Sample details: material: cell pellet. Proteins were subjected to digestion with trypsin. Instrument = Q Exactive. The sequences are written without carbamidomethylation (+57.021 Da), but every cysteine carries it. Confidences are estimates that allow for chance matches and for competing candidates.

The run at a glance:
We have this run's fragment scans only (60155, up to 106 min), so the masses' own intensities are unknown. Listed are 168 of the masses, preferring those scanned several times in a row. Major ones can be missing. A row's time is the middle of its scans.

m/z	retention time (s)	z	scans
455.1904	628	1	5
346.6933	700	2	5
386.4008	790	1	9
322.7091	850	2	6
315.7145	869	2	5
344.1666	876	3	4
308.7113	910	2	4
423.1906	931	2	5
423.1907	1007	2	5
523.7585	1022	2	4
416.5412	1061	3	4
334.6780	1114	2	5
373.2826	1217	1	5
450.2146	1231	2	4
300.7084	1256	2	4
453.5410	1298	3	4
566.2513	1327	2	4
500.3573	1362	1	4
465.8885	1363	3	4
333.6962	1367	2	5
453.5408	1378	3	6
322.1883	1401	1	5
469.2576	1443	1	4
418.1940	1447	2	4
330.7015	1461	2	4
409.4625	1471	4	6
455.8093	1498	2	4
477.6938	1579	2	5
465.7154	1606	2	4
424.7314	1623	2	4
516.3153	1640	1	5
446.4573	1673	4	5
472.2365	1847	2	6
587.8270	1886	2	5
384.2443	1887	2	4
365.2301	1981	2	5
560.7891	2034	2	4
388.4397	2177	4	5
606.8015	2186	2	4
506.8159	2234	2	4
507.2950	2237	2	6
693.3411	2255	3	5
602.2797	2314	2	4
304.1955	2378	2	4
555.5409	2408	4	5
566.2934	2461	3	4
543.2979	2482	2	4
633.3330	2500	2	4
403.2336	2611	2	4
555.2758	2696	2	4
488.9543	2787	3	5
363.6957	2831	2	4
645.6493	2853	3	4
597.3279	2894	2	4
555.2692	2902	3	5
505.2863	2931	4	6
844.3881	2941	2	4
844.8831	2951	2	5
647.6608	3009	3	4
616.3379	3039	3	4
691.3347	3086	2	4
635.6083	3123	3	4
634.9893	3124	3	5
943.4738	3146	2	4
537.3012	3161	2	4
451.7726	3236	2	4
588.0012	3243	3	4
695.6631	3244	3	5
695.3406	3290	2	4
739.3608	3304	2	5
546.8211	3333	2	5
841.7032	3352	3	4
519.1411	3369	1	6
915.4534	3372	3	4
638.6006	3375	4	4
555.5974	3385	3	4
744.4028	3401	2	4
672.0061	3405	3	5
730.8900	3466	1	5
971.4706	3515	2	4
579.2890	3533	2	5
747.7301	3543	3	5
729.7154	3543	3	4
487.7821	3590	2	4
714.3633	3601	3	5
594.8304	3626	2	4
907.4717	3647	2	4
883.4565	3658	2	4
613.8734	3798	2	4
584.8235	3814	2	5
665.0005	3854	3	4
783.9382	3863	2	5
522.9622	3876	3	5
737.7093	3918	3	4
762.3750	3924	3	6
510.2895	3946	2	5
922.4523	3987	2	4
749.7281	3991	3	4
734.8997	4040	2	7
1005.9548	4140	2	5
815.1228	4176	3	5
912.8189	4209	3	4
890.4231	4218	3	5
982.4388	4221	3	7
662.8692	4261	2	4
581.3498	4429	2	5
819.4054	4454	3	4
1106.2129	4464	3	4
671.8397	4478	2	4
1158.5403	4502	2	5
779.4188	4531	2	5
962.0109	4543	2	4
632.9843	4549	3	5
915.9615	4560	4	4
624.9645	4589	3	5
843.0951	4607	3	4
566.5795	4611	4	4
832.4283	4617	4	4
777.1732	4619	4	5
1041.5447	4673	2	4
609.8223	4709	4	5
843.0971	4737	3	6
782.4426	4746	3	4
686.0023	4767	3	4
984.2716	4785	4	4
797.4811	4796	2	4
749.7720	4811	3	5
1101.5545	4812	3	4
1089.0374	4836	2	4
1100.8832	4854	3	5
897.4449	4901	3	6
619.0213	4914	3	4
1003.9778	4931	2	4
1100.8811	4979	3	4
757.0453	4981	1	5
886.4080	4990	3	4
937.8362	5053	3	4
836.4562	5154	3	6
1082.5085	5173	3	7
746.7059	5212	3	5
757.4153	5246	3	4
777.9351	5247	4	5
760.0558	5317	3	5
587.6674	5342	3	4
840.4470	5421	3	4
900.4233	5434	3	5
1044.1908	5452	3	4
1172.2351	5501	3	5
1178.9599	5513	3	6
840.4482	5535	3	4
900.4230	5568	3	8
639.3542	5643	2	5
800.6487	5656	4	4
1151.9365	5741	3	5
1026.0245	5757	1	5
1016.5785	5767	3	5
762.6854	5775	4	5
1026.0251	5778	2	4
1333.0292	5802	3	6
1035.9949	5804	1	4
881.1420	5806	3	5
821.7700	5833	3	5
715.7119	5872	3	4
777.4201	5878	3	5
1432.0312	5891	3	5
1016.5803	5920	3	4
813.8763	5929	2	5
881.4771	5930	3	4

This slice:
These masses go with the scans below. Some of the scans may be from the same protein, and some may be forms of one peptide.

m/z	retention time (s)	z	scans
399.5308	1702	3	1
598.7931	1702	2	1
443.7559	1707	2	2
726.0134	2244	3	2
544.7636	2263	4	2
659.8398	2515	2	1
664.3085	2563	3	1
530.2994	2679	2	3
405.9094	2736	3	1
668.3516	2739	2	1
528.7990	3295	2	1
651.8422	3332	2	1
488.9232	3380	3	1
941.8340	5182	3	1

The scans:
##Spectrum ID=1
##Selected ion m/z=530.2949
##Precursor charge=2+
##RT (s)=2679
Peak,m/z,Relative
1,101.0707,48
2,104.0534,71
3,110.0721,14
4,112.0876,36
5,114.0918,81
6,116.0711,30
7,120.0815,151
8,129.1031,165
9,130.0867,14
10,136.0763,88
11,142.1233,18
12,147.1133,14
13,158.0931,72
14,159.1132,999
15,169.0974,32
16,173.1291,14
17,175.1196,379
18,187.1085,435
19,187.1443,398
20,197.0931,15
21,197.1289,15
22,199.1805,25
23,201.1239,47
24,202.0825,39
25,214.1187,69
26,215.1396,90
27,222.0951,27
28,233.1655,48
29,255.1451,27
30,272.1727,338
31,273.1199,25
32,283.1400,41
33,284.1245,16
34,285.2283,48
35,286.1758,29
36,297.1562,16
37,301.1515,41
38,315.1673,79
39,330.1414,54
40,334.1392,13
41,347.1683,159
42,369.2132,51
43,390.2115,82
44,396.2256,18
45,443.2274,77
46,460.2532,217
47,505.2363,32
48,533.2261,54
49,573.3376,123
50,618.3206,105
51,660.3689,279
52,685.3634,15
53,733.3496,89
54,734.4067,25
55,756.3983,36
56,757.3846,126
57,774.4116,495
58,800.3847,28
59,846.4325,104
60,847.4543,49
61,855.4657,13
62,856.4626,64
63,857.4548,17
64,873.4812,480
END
Ion assignments: imm R-NH3 112.0876 | y1-NH3+ 158.0931 | a2+ 159.1132 | b2-H2O+ 169.0974 | SL-CO internal 173.1291 | y1+ 175.1196 | b2+ 187.1085 | SL internal 201.1239 | NS internal 202.0825 | VN internal 214.1187 | y2-NH3+ 273.1199 | VNS-H2O internal 283.1400 | b3+ 286.1758 | NSL-H2O internal 297.1562 | VNS internal 301.1515 | NSL internal 315.1673 | y3-NH3+ 330.1414 | y3+ 347.1683 | y4-NH3+ 443.2274 | y4+ 460.2532 | y5+ 573.3376 | y6+ 660.3689 | y7-H2O+ 756.3983 | y7-NH3+ 757.3846 | y7+ 774.4116 | y8-H2O+ 855.4657 | y8-NH3+ 856.4626 | y8+ 873.4812
Suggested sequence: SVVNSLIGDR [99%]

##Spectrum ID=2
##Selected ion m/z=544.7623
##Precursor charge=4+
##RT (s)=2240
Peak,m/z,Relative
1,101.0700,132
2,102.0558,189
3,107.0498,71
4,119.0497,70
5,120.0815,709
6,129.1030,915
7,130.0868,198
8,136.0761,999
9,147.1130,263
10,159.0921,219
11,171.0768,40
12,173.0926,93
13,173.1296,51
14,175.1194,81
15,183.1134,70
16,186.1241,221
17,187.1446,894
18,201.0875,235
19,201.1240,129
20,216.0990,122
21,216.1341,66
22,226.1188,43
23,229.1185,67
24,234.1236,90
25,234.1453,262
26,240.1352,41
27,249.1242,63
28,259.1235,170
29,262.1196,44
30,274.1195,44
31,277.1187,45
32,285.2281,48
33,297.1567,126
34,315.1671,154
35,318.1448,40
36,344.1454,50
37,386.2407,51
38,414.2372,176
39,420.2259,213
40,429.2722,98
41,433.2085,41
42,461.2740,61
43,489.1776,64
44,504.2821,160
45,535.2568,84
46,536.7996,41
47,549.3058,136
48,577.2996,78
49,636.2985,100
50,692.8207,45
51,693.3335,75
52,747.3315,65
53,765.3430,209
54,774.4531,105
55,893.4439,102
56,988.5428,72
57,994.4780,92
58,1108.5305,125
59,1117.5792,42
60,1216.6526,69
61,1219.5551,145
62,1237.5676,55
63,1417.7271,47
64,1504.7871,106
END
Ion assignments: imm E 102.0558 | imm F 120.0815 | y1-H2O+ 129.1030 | y1-NH3+ 130.0868 | imm Y 136.0761 | y1+ 147.1130 | imm W 159.0921 | b2+ 186.1241 | EV-CO internal 201.1240 | TN internal 216.0990 | y2-H2O+ 216.1341 | EV internal 229.1185 | NF-CO internal 234.1236 | y2+ 234.1453 | FE-CO internal 249.1242 | y4-H2O++ 259.1235 | NF internal 262.1196 | WS internal 274.1195 | FE internal 277.1187 | b3-H2O+ 297.1567 | b3+ 315.1671 | a4+ 386.2407 | b4+ 414.2372 | y3+ 420.2259 | y4+ 535.2568 | a5+ 549.3058 | b5+ 577.2996 | y5+ 636.2985 | y11++ 692.8207 | y6-H2O+ 747.3315 | y6+ 765.3430 | y7+ 893.4439 | y8+ 994.4780 | y9+ 1108.5305 | y10-H2O+ 1219.5551 | y10+ 1237.5676
Suggested sequence: GKEVYTNFENTKETDWSK [99%]
Likely interfering peptide: TIAEVEDVANKSNIK [z=3] - y4+ 461.2740 | y7+ 774.4531 | y9+ 988.5428 | y11+ 1216.6526

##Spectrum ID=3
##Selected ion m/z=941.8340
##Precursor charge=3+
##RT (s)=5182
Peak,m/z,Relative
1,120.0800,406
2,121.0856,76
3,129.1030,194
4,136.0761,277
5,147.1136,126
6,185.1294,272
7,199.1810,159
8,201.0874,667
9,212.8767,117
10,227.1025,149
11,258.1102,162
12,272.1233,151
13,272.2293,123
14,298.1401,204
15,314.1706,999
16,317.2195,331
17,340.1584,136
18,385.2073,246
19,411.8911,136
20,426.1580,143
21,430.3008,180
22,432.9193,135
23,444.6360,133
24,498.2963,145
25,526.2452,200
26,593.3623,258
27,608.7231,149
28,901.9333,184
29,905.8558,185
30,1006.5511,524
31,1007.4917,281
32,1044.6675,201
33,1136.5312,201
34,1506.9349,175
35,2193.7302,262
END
Ion assignments: y1-H2O+ 129.1030 | imm Y 136.0761 | y1+ 147.1136 | LA internal 185.1294 | b2+ 201.0874 | PE internal 227.1025 | DAA internal 258.1102 | PEA internal 298.1401 | b3+ 314.1706 | y3+ 317.2195 | AIAE internal 385.2073 | y4+ 430.3008 | b5+ 498.2963 | y5+ 593.3623 | y10+ 1006.5511
Suggested sequence: AELLAPAGNPEALDAAIAEGADAVYLGLK [90%]

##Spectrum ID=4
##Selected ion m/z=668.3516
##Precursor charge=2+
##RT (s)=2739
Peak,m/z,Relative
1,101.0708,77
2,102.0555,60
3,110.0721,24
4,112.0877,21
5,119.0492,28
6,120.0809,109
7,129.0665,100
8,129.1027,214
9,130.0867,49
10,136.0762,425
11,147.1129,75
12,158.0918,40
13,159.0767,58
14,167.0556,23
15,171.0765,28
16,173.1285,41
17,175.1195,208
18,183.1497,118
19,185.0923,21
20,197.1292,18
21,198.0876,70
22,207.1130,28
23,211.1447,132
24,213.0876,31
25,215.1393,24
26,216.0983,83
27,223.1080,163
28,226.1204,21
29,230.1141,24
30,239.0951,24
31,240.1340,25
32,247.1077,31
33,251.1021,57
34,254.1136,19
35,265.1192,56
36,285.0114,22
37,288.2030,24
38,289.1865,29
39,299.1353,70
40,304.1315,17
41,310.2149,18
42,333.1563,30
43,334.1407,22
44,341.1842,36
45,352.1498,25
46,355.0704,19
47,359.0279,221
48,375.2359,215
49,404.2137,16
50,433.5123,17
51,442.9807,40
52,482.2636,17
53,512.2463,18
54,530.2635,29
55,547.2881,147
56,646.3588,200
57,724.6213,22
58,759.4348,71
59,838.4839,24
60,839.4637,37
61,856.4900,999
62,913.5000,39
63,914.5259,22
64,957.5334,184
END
Ion assignments: a2+ 101.0708 | imm R-NH3 112.0877 | b2+ 129.0665 | imm Y 136.0762 | y1-NH3+ 158.0918 | AS internal 159.0767 | y1+ 175.1195 | PL-CO internal 183.1497 | b3-H2O+ 198.0876 | PL internal 211.1447 | b3+ 216.0983 | SY-CO internal 223.1080 | YT-H2O internal 247.1077 | SY internal 251.1021 | YT internal 265.1192 | y2+ 288.2030 | PLV internal 310.2149 | SYT-H2O internal 334.1407 | SYT internal 352.1498 | y3+ 375.2359 | PLVGD internal 482.2636 | y5-NH3+ 530.2635 | y5+ 547.2881 | y6+ 646.3588 | y7+ 759.4348 | y8-H2O+ 838.4839 | y8-NH3+ 839.4637 | y8+ 856.4900 | y9+ 957.5334
Suggested sequence: GASYTPLVGDSIR [99%]

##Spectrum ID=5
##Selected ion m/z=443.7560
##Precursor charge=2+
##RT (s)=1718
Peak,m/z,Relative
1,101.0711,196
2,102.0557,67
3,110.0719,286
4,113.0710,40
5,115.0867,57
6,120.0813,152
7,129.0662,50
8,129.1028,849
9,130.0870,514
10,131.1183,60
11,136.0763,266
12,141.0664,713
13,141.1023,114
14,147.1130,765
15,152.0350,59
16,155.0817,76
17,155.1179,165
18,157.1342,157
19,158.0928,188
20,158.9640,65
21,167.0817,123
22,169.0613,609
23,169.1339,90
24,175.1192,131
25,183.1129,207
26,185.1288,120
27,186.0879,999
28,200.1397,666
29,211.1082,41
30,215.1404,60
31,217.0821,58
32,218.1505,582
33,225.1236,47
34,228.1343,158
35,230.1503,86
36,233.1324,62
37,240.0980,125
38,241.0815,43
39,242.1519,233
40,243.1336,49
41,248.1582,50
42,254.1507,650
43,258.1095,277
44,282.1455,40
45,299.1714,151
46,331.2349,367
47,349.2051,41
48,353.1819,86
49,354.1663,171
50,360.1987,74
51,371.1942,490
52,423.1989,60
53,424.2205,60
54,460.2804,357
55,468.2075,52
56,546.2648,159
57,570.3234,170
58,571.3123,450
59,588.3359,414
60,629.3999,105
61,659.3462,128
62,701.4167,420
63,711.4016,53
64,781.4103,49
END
Ion assignments: imm Q 101.0711 | imm E 102.0557 | y1-H2O+ 129.1028 | y1-NH3+ 130.0870 | y1+ 147.1130 | LA-CO internal 157.1342 | a2+ 158.0928 | b2-NH3+ 169.0613 | LA internal 185.1288 | b2+ 186.0879 | y2-H2O+ 200.1397 | EL-CO internal 215.1404 | y2+ 218.1505 | EL-H2O internal 225.1236 | NI internal 228.1343 | QE-H2O internal 240.0980 | IQ internal 242.1519 | EL internal 243.1336 | QE internal 258.1095 | b3-NH3+ 282.1455 | b3+ 299.1714 | y3+ 331.2349 | IQE-H2O internal 353.1819 | IQE internal 371.1942 | y4+ 460.2804 | y5-H2O+ 570.3234 | y5-NH3+ 571.3123 | y5+ 588.3359 | y6+ 701.4167
Suggested sequence: ANIQELAK [99%]

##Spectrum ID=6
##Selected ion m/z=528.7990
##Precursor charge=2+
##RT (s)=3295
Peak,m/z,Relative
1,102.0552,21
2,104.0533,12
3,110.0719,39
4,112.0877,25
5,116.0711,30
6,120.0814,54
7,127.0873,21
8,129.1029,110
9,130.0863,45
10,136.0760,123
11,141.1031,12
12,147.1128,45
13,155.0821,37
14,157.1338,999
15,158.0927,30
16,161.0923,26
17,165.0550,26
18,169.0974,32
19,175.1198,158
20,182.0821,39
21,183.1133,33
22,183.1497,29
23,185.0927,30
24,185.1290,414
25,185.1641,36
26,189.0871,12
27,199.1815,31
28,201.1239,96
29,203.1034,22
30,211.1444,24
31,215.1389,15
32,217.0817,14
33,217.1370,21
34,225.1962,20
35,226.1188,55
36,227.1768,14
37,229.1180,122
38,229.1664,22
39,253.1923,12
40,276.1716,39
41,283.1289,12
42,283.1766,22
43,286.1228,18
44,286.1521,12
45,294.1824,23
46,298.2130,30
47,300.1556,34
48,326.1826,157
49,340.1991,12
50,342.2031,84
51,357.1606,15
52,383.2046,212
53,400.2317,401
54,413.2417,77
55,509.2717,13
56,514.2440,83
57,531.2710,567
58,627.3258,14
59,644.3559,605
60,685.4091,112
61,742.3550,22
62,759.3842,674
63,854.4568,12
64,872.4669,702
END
Ion assignments: imm M 104.0533 | imm R-NH3 112.0877 | GP-CO internal 127.0873 | PA-CO internal 141.1031 | GP internal 155.0821 | a2+ 157.1338 | y1-NH3+ 158.0927 | PA internal 169.0974 | y1+ 175.1198 | b2+ 185.1290 | IL-CO internal 199.1815 | LD-CO internal 201.1239 | GPA internal 226.1188 | IL internal 227.1768 | LD internal 229.1180 | MGP internal 286.1228 | b3+ 298.2130 | y3-NH3+ 326.1826 | ILD internal 342.2031 | MGPA internal 357.1606 | y4-NH3+ 383.2046 | y4+ 400.2317 | b4+ 413.2417 | y5-NH3+ 514.2440 | y5+ 531.2710 | y6-NH3+ 627.3258 | y6+ 644.3559 | y7-NH3+ 742.3550 | y7+ 759.3842 | y8-H2O+ 854.4568 | y8+ 872.4669
Suggested sequence: AILDIMGPAR [99%]

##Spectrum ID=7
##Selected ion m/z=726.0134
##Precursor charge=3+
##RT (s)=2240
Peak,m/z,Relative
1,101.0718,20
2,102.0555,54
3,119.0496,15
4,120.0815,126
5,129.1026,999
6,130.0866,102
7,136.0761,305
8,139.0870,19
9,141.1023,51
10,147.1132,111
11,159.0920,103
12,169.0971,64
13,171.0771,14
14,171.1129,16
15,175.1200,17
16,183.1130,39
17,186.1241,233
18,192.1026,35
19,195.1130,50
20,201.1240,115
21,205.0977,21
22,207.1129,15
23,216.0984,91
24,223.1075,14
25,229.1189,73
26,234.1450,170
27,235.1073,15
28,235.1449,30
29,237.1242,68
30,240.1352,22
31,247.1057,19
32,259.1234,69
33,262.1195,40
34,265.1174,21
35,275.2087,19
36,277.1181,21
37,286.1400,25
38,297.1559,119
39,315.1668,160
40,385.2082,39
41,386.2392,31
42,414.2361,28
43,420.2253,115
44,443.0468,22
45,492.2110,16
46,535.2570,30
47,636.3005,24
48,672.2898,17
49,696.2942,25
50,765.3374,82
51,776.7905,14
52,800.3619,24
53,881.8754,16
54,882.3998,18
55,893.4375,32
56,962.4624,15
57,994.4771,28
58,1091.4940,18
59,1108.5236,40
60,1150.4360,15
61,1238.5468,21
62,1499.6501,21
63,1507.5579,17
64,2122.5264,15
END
Same neutral mass as scan 2, at another charge and at about the same time. Recurring here: scan 2's y2+, y3+, y4+, y5+, y6+, y7+, y8+ and y9+.
Ion assignments: imm E 102.0555 | imm F 120.0815 | y1-H2O+ 129.1026 | y1-NH3+ 130.0866 | imm Y 136.0761 | y1+ 147.1132 | imm W 159.0920 | b2-NH3+ 169.0971 | b2+ 186.1241 | EV-CO internal 201.1240 | TN internal 216.0984 | EV internal 229.1189 | y2+ 234.1450 | YT-CO internal 237.1242 | YT-H2O internal 247.1057 | y4-H2O++ 259.1234 | NF internal 262.1195 | YT internal 265.1174 | FE internal 277.1181 | b3-H2O+ 297.1559 | b3+ 315.1668 | a4+ 386.2392 | b4+ 414.2361 | y3+ 420.2253 | TNFE internal 492.2110 | y4+ 535.2570 | y5+ 636.3005 | y6+ 765.3374 | y13++ 800.3619 | y7+ 893.4375 | y8+ 994.4771 | y9-NH3+ 1091.4940 | y9+ 1108.5236
Suggested sequence: GKEVYTNFENTKETDWSK [99%]

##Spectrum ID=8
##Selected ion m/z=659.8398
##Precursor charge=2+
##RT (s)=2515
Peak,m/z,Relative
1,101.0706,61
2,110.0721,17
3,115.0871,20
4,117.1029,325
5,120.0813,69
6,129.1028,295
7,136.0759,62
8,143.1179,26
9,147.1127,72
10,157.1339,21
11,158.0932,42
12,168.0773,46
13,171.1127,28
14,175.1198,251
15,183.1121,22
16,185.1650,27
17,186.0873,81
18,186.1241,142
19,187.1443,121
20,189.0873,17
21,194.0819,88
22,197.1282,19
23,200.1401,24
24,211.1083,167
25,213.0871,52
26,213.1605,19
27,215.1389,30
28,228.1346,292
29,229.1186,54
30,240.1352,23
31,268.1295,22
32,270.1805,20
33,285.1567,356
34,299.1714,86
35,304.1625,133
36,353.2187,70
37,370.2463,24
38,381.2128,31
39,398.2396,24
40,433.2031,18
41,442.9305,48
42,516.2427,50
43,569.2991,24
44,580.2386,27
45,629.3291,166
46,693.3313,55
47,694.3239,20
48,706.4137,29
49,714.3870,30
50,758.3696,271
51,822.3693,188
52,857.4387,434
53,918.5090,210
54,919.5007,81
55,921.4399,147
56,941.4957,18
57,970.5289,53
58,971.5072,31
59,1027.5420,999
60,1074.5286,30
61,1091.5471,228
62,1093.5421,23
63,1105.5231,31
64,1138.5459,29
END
Ion assignments: imm Q 101.0706 | y1-NH3+ 158.0932 | y1+ 175.1198 | a2+ 200.1401 | b2-NH3+ 211.1083 | b2+ 228.1346 | b3-NH3+ 268.1295 | GLV internal 270.1805 | b3+ 285.1567 | QGL internal 299.1714 | y2+ 304.1625 | a4+ 370.2463 | b4-NH3+ 381.2128 | b4+ 398.2396 | y3+ 433.2031 | y4-CH4SO+ 516.2427 | y4+ 580.2386 | y5-CH4SO+ 629.3291 | y5+ 693.3313 | y6-CH4SO+ 758.3696 | y6+ 822.3693 | y7-CH4SO+ 857.4387 | y7+ 921.4399 | y8-CH4SO+ 970.5289 | y9-CH4SO+ 1027.5420 | y9-NH3+ 1074.5286 | y9+ 1091.5471
Suggested sequence: VQGLVEIM[+15.9949]EER [99%]

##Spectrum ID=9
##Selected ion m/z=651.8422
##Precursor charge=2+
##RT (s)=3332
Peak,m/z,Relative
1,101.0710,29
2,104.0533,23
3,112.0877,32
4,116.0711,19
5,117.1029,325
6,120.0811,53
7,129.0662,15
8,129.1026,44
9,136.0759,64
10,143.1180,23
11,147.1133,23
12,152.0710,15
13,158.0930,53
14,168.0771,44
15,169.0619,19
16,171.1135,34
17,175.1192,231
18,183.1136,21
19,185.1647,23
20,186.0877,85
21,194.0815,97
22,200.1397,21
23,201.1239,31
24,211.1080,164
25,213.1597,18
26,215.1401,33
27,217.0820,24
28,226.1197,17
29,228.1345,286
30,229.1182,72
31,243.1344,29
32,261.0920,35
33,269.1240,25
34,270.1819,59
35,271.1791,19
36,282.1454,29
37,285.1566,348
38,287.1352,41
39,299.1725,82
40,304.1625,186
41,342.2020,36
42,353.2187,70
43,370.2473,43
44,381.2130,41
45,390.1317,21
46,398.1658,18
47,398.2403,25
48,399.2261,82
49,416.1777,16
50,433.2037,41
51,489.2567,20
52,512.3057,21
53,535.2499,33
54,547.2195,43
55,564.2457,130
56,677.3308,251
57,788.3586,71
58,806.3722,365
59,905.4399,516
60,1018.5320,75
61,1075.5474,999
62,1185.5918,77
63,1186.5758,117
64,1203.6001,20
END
Against scan 8, the neutral mass is about 16.00 Da lighter. Shared peaks include that scan's b2+, b3+, b4+, y1+, y2+ and y3+. Shifted by that mass: scan 8's y4+ to 564.2457, y5+ to 677.3308, y6+ to 806.3722, y7+ to 905.4399, y9+ to 1075.5474.
Ion assignments: imm Q 101.0710 | imm M 104.0533 | imm R-NH3 112.0877 | GL-CO internal 143.1180 | y1-NH3+ 158.0930 | GL internal 171.1135 | y1+ 175.1192 | LV-CO internal 185.1647 | QG internal 186.0877 | a2+ 200.1397 | VE-CO internal 201.1239 | b2-NH3+ 211.1080 | LV internal 213.1597 | EI-CO internal 215.1401 | b2+ 228.1345 | VE internal 229.1182 | EI internal 243.1344 | ME internal 261.0920 | GLV internal 270.1819 | b3+ 285.1566 | y2-NH3+ 287.1352 | QGL internal 299.1725 | y2+ 304.1625 | LVE internal 342.2020 | a4+ 370.2473 | b4-NH3+ 381.2130 | MEE internal 390.1317 | b4+ 398.2403 | GLVE internal 399.2261 | y3-NH3+ 416.1777 | y3+ 433.2037 | y4-NH3+ 547.2195 | y4+ 564.2457 | y5+ 677.3308 | y6-H2O+ 788.3586 | y6+ 806.3722 | y7+ 905.4399 | y8+ 1018.5320 | y9+ 1075.5474 | y10-H2O+ 1185.5918 | y10-NH3+ 1186.5758 | y10+ 1203.6001
Suggested sequence: VQGLVEIMEER [99%]

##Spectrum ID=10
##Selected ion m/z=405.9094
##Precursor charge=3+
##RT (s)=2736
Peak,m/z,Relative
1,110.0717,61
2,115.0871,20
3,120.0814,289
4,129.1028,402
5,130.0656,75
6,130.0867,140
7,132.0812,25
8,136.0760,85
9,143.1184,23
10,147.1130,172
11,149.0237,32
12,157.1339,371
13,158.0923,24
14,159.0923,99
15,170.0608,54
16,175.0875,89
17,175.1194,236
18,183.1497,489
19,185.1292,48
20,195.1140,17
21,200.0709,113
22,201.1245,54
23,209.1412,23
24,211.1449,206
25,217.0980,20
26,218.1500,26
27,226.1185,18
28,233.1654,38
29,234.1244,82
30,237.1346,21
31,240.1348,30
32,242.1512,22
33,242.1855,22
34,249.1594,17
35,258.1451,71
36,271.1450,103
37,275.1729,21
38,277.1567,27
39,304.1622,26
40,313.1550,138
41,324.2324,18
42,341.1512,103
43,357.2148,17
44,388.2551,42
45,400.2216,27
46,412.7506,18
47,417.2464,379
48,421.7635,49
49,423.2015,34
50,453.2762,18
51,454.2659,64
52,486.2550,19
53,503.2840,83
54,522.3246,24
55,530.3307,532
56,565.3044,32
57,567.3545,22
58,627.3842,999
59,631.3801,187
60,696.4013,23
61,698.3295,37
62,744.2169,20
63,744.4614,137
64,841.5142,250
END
Ion assignments: imm F 120.0814 | y1-H2O+ 129.1028 | y1-NH3+ 130.0867 | y1+ 147.1130 | a2+ 234.1244 | y2-NH3+ 258.1451 | y2+ 275.1729 | LKD internal 357.2148 | y3+ 388.2551 | y7-NH3++ 412.7506 | PLKD internal 454.2659 | y4-NH3+ 486.2550 | y4+ 503.2840 | PLKDL internal 567.3545 | y5+ 631.3801 | b6-NH3+ 696.4013 | y6+ 744.4614 | y7+ 841.5142
Suggested sequence: NFLPLKDLQK [99%]

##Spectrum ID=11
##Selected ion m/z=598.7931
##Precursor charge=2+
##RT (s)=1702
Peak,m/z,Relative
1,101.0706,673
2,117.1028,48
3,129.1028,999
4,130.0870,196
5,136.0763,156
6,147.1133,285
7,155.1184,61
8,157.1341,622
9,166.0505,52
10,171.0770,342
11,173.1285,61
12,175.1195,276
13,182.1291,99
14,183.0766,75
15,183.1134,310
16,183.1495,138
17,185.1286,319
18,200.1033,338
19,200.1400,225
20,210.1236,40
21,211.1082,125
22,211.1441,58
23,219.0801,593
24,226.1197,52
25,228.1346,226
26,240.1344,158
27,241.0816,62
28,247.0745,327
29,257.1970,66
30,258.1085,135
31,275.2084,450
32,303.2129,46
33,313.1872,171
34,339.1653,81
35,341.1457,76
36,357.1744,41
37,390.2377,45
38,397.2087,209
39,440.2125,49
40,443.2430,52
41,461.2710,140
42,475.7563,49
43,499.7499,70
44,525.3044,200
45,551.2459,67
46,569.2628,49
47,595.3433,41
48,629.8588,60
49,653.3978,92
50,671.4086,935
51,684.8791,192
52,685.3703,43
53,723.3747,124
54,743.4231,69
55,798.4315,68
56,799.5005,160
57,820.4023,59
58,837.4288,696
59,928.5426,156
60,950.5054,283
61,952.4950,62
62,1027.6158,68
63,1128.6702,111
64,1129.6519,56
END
Ion assignments: imm Q 101.0706 | imm Y 136.0763 | y1+ 175.1195 | a2+ 219.0801 | b2+ 247.0745 | y2+ 303.2129 | LNE-H2O internal 339.1653 | LNE internal 357.1744 | y7++ 475.7563 | y5+ 723.3747 | y6-NH3+ 820.4023 | y6+ 837.4288 | y7+ 950.5054
Suggested sequence: DMLNEQYKR [99%]
Likely interfering peptide: LAQVQETVEKPIADKK [z=3] - y1+ 147.1133 | b2+ 185.1286 | y2+ 275.2084 | b3+ 313.1872 | y3+ 390.2377 | y4+ 461.2710 | y6+ 671.4086 | y7+ 799.5005 | y8+ 928.5426 | y9+ 1027.6158

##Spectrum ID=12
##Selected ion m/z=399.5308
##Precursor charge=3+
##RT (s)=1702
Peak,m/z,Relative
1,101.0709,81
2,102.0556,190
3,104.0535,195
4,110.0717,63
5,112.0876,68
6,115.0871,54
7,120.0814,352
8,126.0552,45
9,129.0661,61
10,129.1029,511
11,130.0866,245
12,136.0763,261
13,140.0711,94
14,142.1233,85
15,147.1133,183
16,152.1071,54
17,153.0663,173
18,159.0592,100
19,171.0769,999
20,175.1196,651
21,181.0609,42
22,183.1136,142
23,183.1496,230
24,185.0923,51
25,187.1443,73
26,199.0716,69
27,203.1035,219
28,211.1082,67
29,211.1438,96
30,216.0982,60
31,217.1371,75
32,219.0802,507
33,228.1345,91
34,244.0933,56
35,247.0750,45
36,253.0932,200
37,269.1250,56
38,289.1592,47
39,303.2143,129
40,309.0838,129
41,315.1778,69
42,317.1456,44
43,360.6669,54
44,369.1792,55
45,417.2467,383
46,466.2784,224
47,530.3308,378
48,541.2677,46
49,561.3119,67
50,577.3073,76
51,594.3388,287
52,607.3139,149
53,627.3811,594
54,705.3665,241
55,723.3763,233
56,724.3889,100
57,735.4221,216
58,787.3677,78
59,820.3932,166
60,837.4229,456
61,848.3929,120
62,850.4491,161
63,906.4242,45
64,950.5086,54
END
Same neutral mass as scan 11, in a different charge state and at about the same time. Recurring here: that scan's b2+, y1+, y2+, y5+, y6+ and y7+.
Ion assignments: imm Q 101.0709 | imm E 102.0556 | imm M 104.0535 | imm R-NH3 112.0876 | imm Y 136.0763 | y1+ 175.1196 | a2+ 219.0802 | b2+ 247.0750 | y4-NH3++ 289.1592 | y2+ 303.2143 | y3+ 466.2784 | y4-NH3+ 577.3073 | y4+ 594.3388 | y5-H2O+ 705.3665 | y5+ 723.3763 | y6-NH3+ 820.3932 | y6+ 837.4229 | y7+ 950.5086
Suggested sequence: DMLNEQYKR [99%]

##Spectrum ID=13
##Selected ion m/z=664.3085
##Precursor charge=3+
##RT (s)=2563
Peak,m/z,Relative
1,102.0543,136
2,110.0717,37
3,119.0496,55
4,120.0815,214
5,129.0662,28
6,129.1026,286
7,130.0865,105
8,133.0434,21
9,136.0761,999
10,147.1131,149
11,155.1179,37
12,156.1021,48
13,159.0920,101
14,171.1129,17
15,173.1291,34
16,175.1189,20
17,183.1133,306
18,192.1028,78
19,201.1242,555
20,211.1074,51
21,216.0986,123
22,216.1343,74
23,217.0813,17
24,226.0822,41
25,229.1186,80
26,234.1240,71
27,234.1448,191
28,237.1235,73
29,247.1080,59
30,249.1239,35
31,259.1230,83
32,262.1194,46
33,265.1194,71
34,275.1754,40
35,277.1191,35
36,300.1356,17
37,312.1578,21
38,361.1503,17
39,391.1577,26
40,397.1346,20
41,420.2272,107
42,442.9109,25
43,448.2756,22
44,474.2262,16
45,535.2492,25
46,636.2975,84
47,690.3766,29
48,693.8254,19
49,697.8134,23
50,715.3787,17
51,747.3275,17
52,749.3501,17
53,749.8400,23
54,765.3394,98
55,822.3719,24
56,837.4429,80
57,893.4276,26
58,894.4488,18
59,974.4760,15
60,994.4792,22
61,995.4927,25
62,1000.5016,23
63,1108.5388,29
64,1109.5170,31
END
Compared with scan 7, the neutral mass is about 185.11 Da lighter. Shared peaks include that scan's y2+, y3+, y4+, y5+, y6+, y7+, y8+ and y9+. Shifted by that mass: scan 7's b4+ to 229.1186 (b2+ here).
Ion assignments: a1+ 102.0543 | imm F 120.0815 | y1-H2O+ 129.1026 | y1-NH3+ 130.0865 | imm Y 136.0761 | y1+ 147.1131 | imm W 159.0920 | a2+ 201.1242 | b2-H2O+ 211.1074 | TN internal 216.0986 | y2-H2O+ 216.1343 | TD internal 217.0813 | b2+ 229.1186 | NF-CO internal 234.1240 | y2+ 234.1448 | YT-CO internal 237.1235 | YT-H2O internal 247.1080 | FE-CO internal 249.1239 | y4-H2O++ 259.1230 | NF internal 262.1194 | YT internal 265.1194 | FE internal 277.1191 | NFE internal 391.1577 | y3+ 420.2272 | y4+ 535.2492 | y5+ 636.2975 | y6-H2O+ 747.3275 | y12++ 749.8400 | y6+ 765.3394 | y7+ 893.4276 | y8+ 994.4792 | y9+ 1108.5388
Suggested sequence: EVYTNFENTKETDWSK [99%]

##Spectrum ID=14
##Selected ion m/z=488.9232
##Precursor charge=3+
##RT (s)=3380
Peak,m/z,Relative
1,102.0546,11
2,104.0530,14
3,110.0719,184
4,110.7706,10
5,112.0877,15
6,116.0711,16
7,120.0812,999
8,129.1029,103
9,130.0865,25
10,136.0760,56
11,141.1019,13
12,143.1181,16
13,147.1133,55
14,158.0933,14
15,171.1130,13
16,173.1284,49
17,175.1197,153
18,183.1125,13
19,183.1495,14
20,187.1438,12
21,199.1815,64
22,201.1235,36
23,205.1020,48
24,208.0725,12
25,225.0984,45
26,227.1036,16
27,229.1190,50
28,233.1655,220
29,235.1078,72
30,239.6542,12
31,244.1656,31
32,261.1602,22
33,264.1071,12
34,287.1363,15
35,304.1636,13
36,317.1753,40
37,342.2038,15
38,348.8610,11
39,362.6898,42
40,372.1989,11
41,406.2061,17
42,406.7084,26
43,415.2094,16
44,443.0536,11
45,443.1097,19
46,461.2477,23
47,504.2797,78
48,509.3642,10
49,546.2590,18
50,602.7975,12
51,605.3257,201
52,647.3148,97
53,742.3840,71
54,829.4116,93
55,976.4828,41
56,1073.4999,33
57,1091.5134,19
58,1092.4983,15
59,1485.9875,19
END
Ion assignments: imm E 102.0546 | imm H 110.0719 | imm R-NH3 112.0877 | imm F 120.0812 | y1-NH3+ 158.0933 | SI-CO internal 173.1284 | y1+ 175.1197 | SI-H2O internal 183.1125 | SI internal 201.1235 | SH internal 225.0984 | ID internal 229.1190 | a2+ 233.1655 | FS internal 235.1078 | b2+ 261.1602 | y2-NH3+ 287.1363 | y2+ 304.1636 | LID internal 342.2038 | y6-H2O++ 362.6898 | y7-H2O++ 406.2061 | y7++ 415.2094 | y4+ 504.2797 | y9++ 546.2590 | y10++ 602.7975 | y5+ 605.3257 | y6+ 742.3840 | y7+ 829.4116 | y8+ 976.4828 | y9-H2O+ 1073.4999 | y9+ 1091.5134
Suggested sequence: FLIDFSHTSIER [99%]

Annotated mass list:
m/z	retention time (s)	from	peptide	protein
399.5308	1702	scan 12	DMLNEQYKR	hflK
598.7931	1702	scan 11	DMLNEQYKR	hflK
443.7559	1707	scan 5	ANIQELAK	hflK
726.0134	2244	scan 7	GKEVYTNFENTKETDWSK	fldB
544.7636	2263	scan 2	GKEVYTNFENTKETDWSK	fldB
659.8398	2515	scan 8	VQGLVEIM[+15.9949]EER	fldB
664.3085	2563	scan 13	EVYTNFENTKETDWSK	fldB
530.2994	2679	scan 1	SVVNSLIGDR	hflK
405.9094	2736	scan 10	NFLPLKDLQK	hflK
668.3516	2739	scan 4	GASYTPLVGDSIR	U32 family peptidase (A0AAE6IWZ2)
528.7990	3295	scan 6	AILDIMGPAR	hflK
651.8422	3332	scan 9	VQGLVEIMEER	fldB
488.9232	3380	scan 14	FLIDFSHTSIER	U32 family peptidase (A0AAE6IWZ2)
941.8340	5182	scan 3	AELLAPAGNPEALDAAIAEGADAVYLGLK	U32 family peptidase (A0AAE6IWZ2)

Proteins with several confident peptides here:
- Scans 1, 5, 6, 10, 11 and 12: 5 peptides of Protein HflK (hflK, A0AAE6ITY0, Treponema phagedenis). These scans cover residues 201-237 and 361-370 of its 373 residues.
- Scans 2, 7, 8, 9 and 13: 3 peptides of 2-hydroxyacyl-CoA dehydratase subunit D (fldB, A0A0B7GS50, Treponema phagedenis). These scans cover residues 401-411 and 419-436 of its 440 residues.
- Scans 3, 4 and 14: 3 peptides of U32 family peptidase (FUT82_12900, A0AAE6IWZ2, Treponema phagedenis). These scans cover residues 2-30, 339-351 and 686-697 of its 783 residues.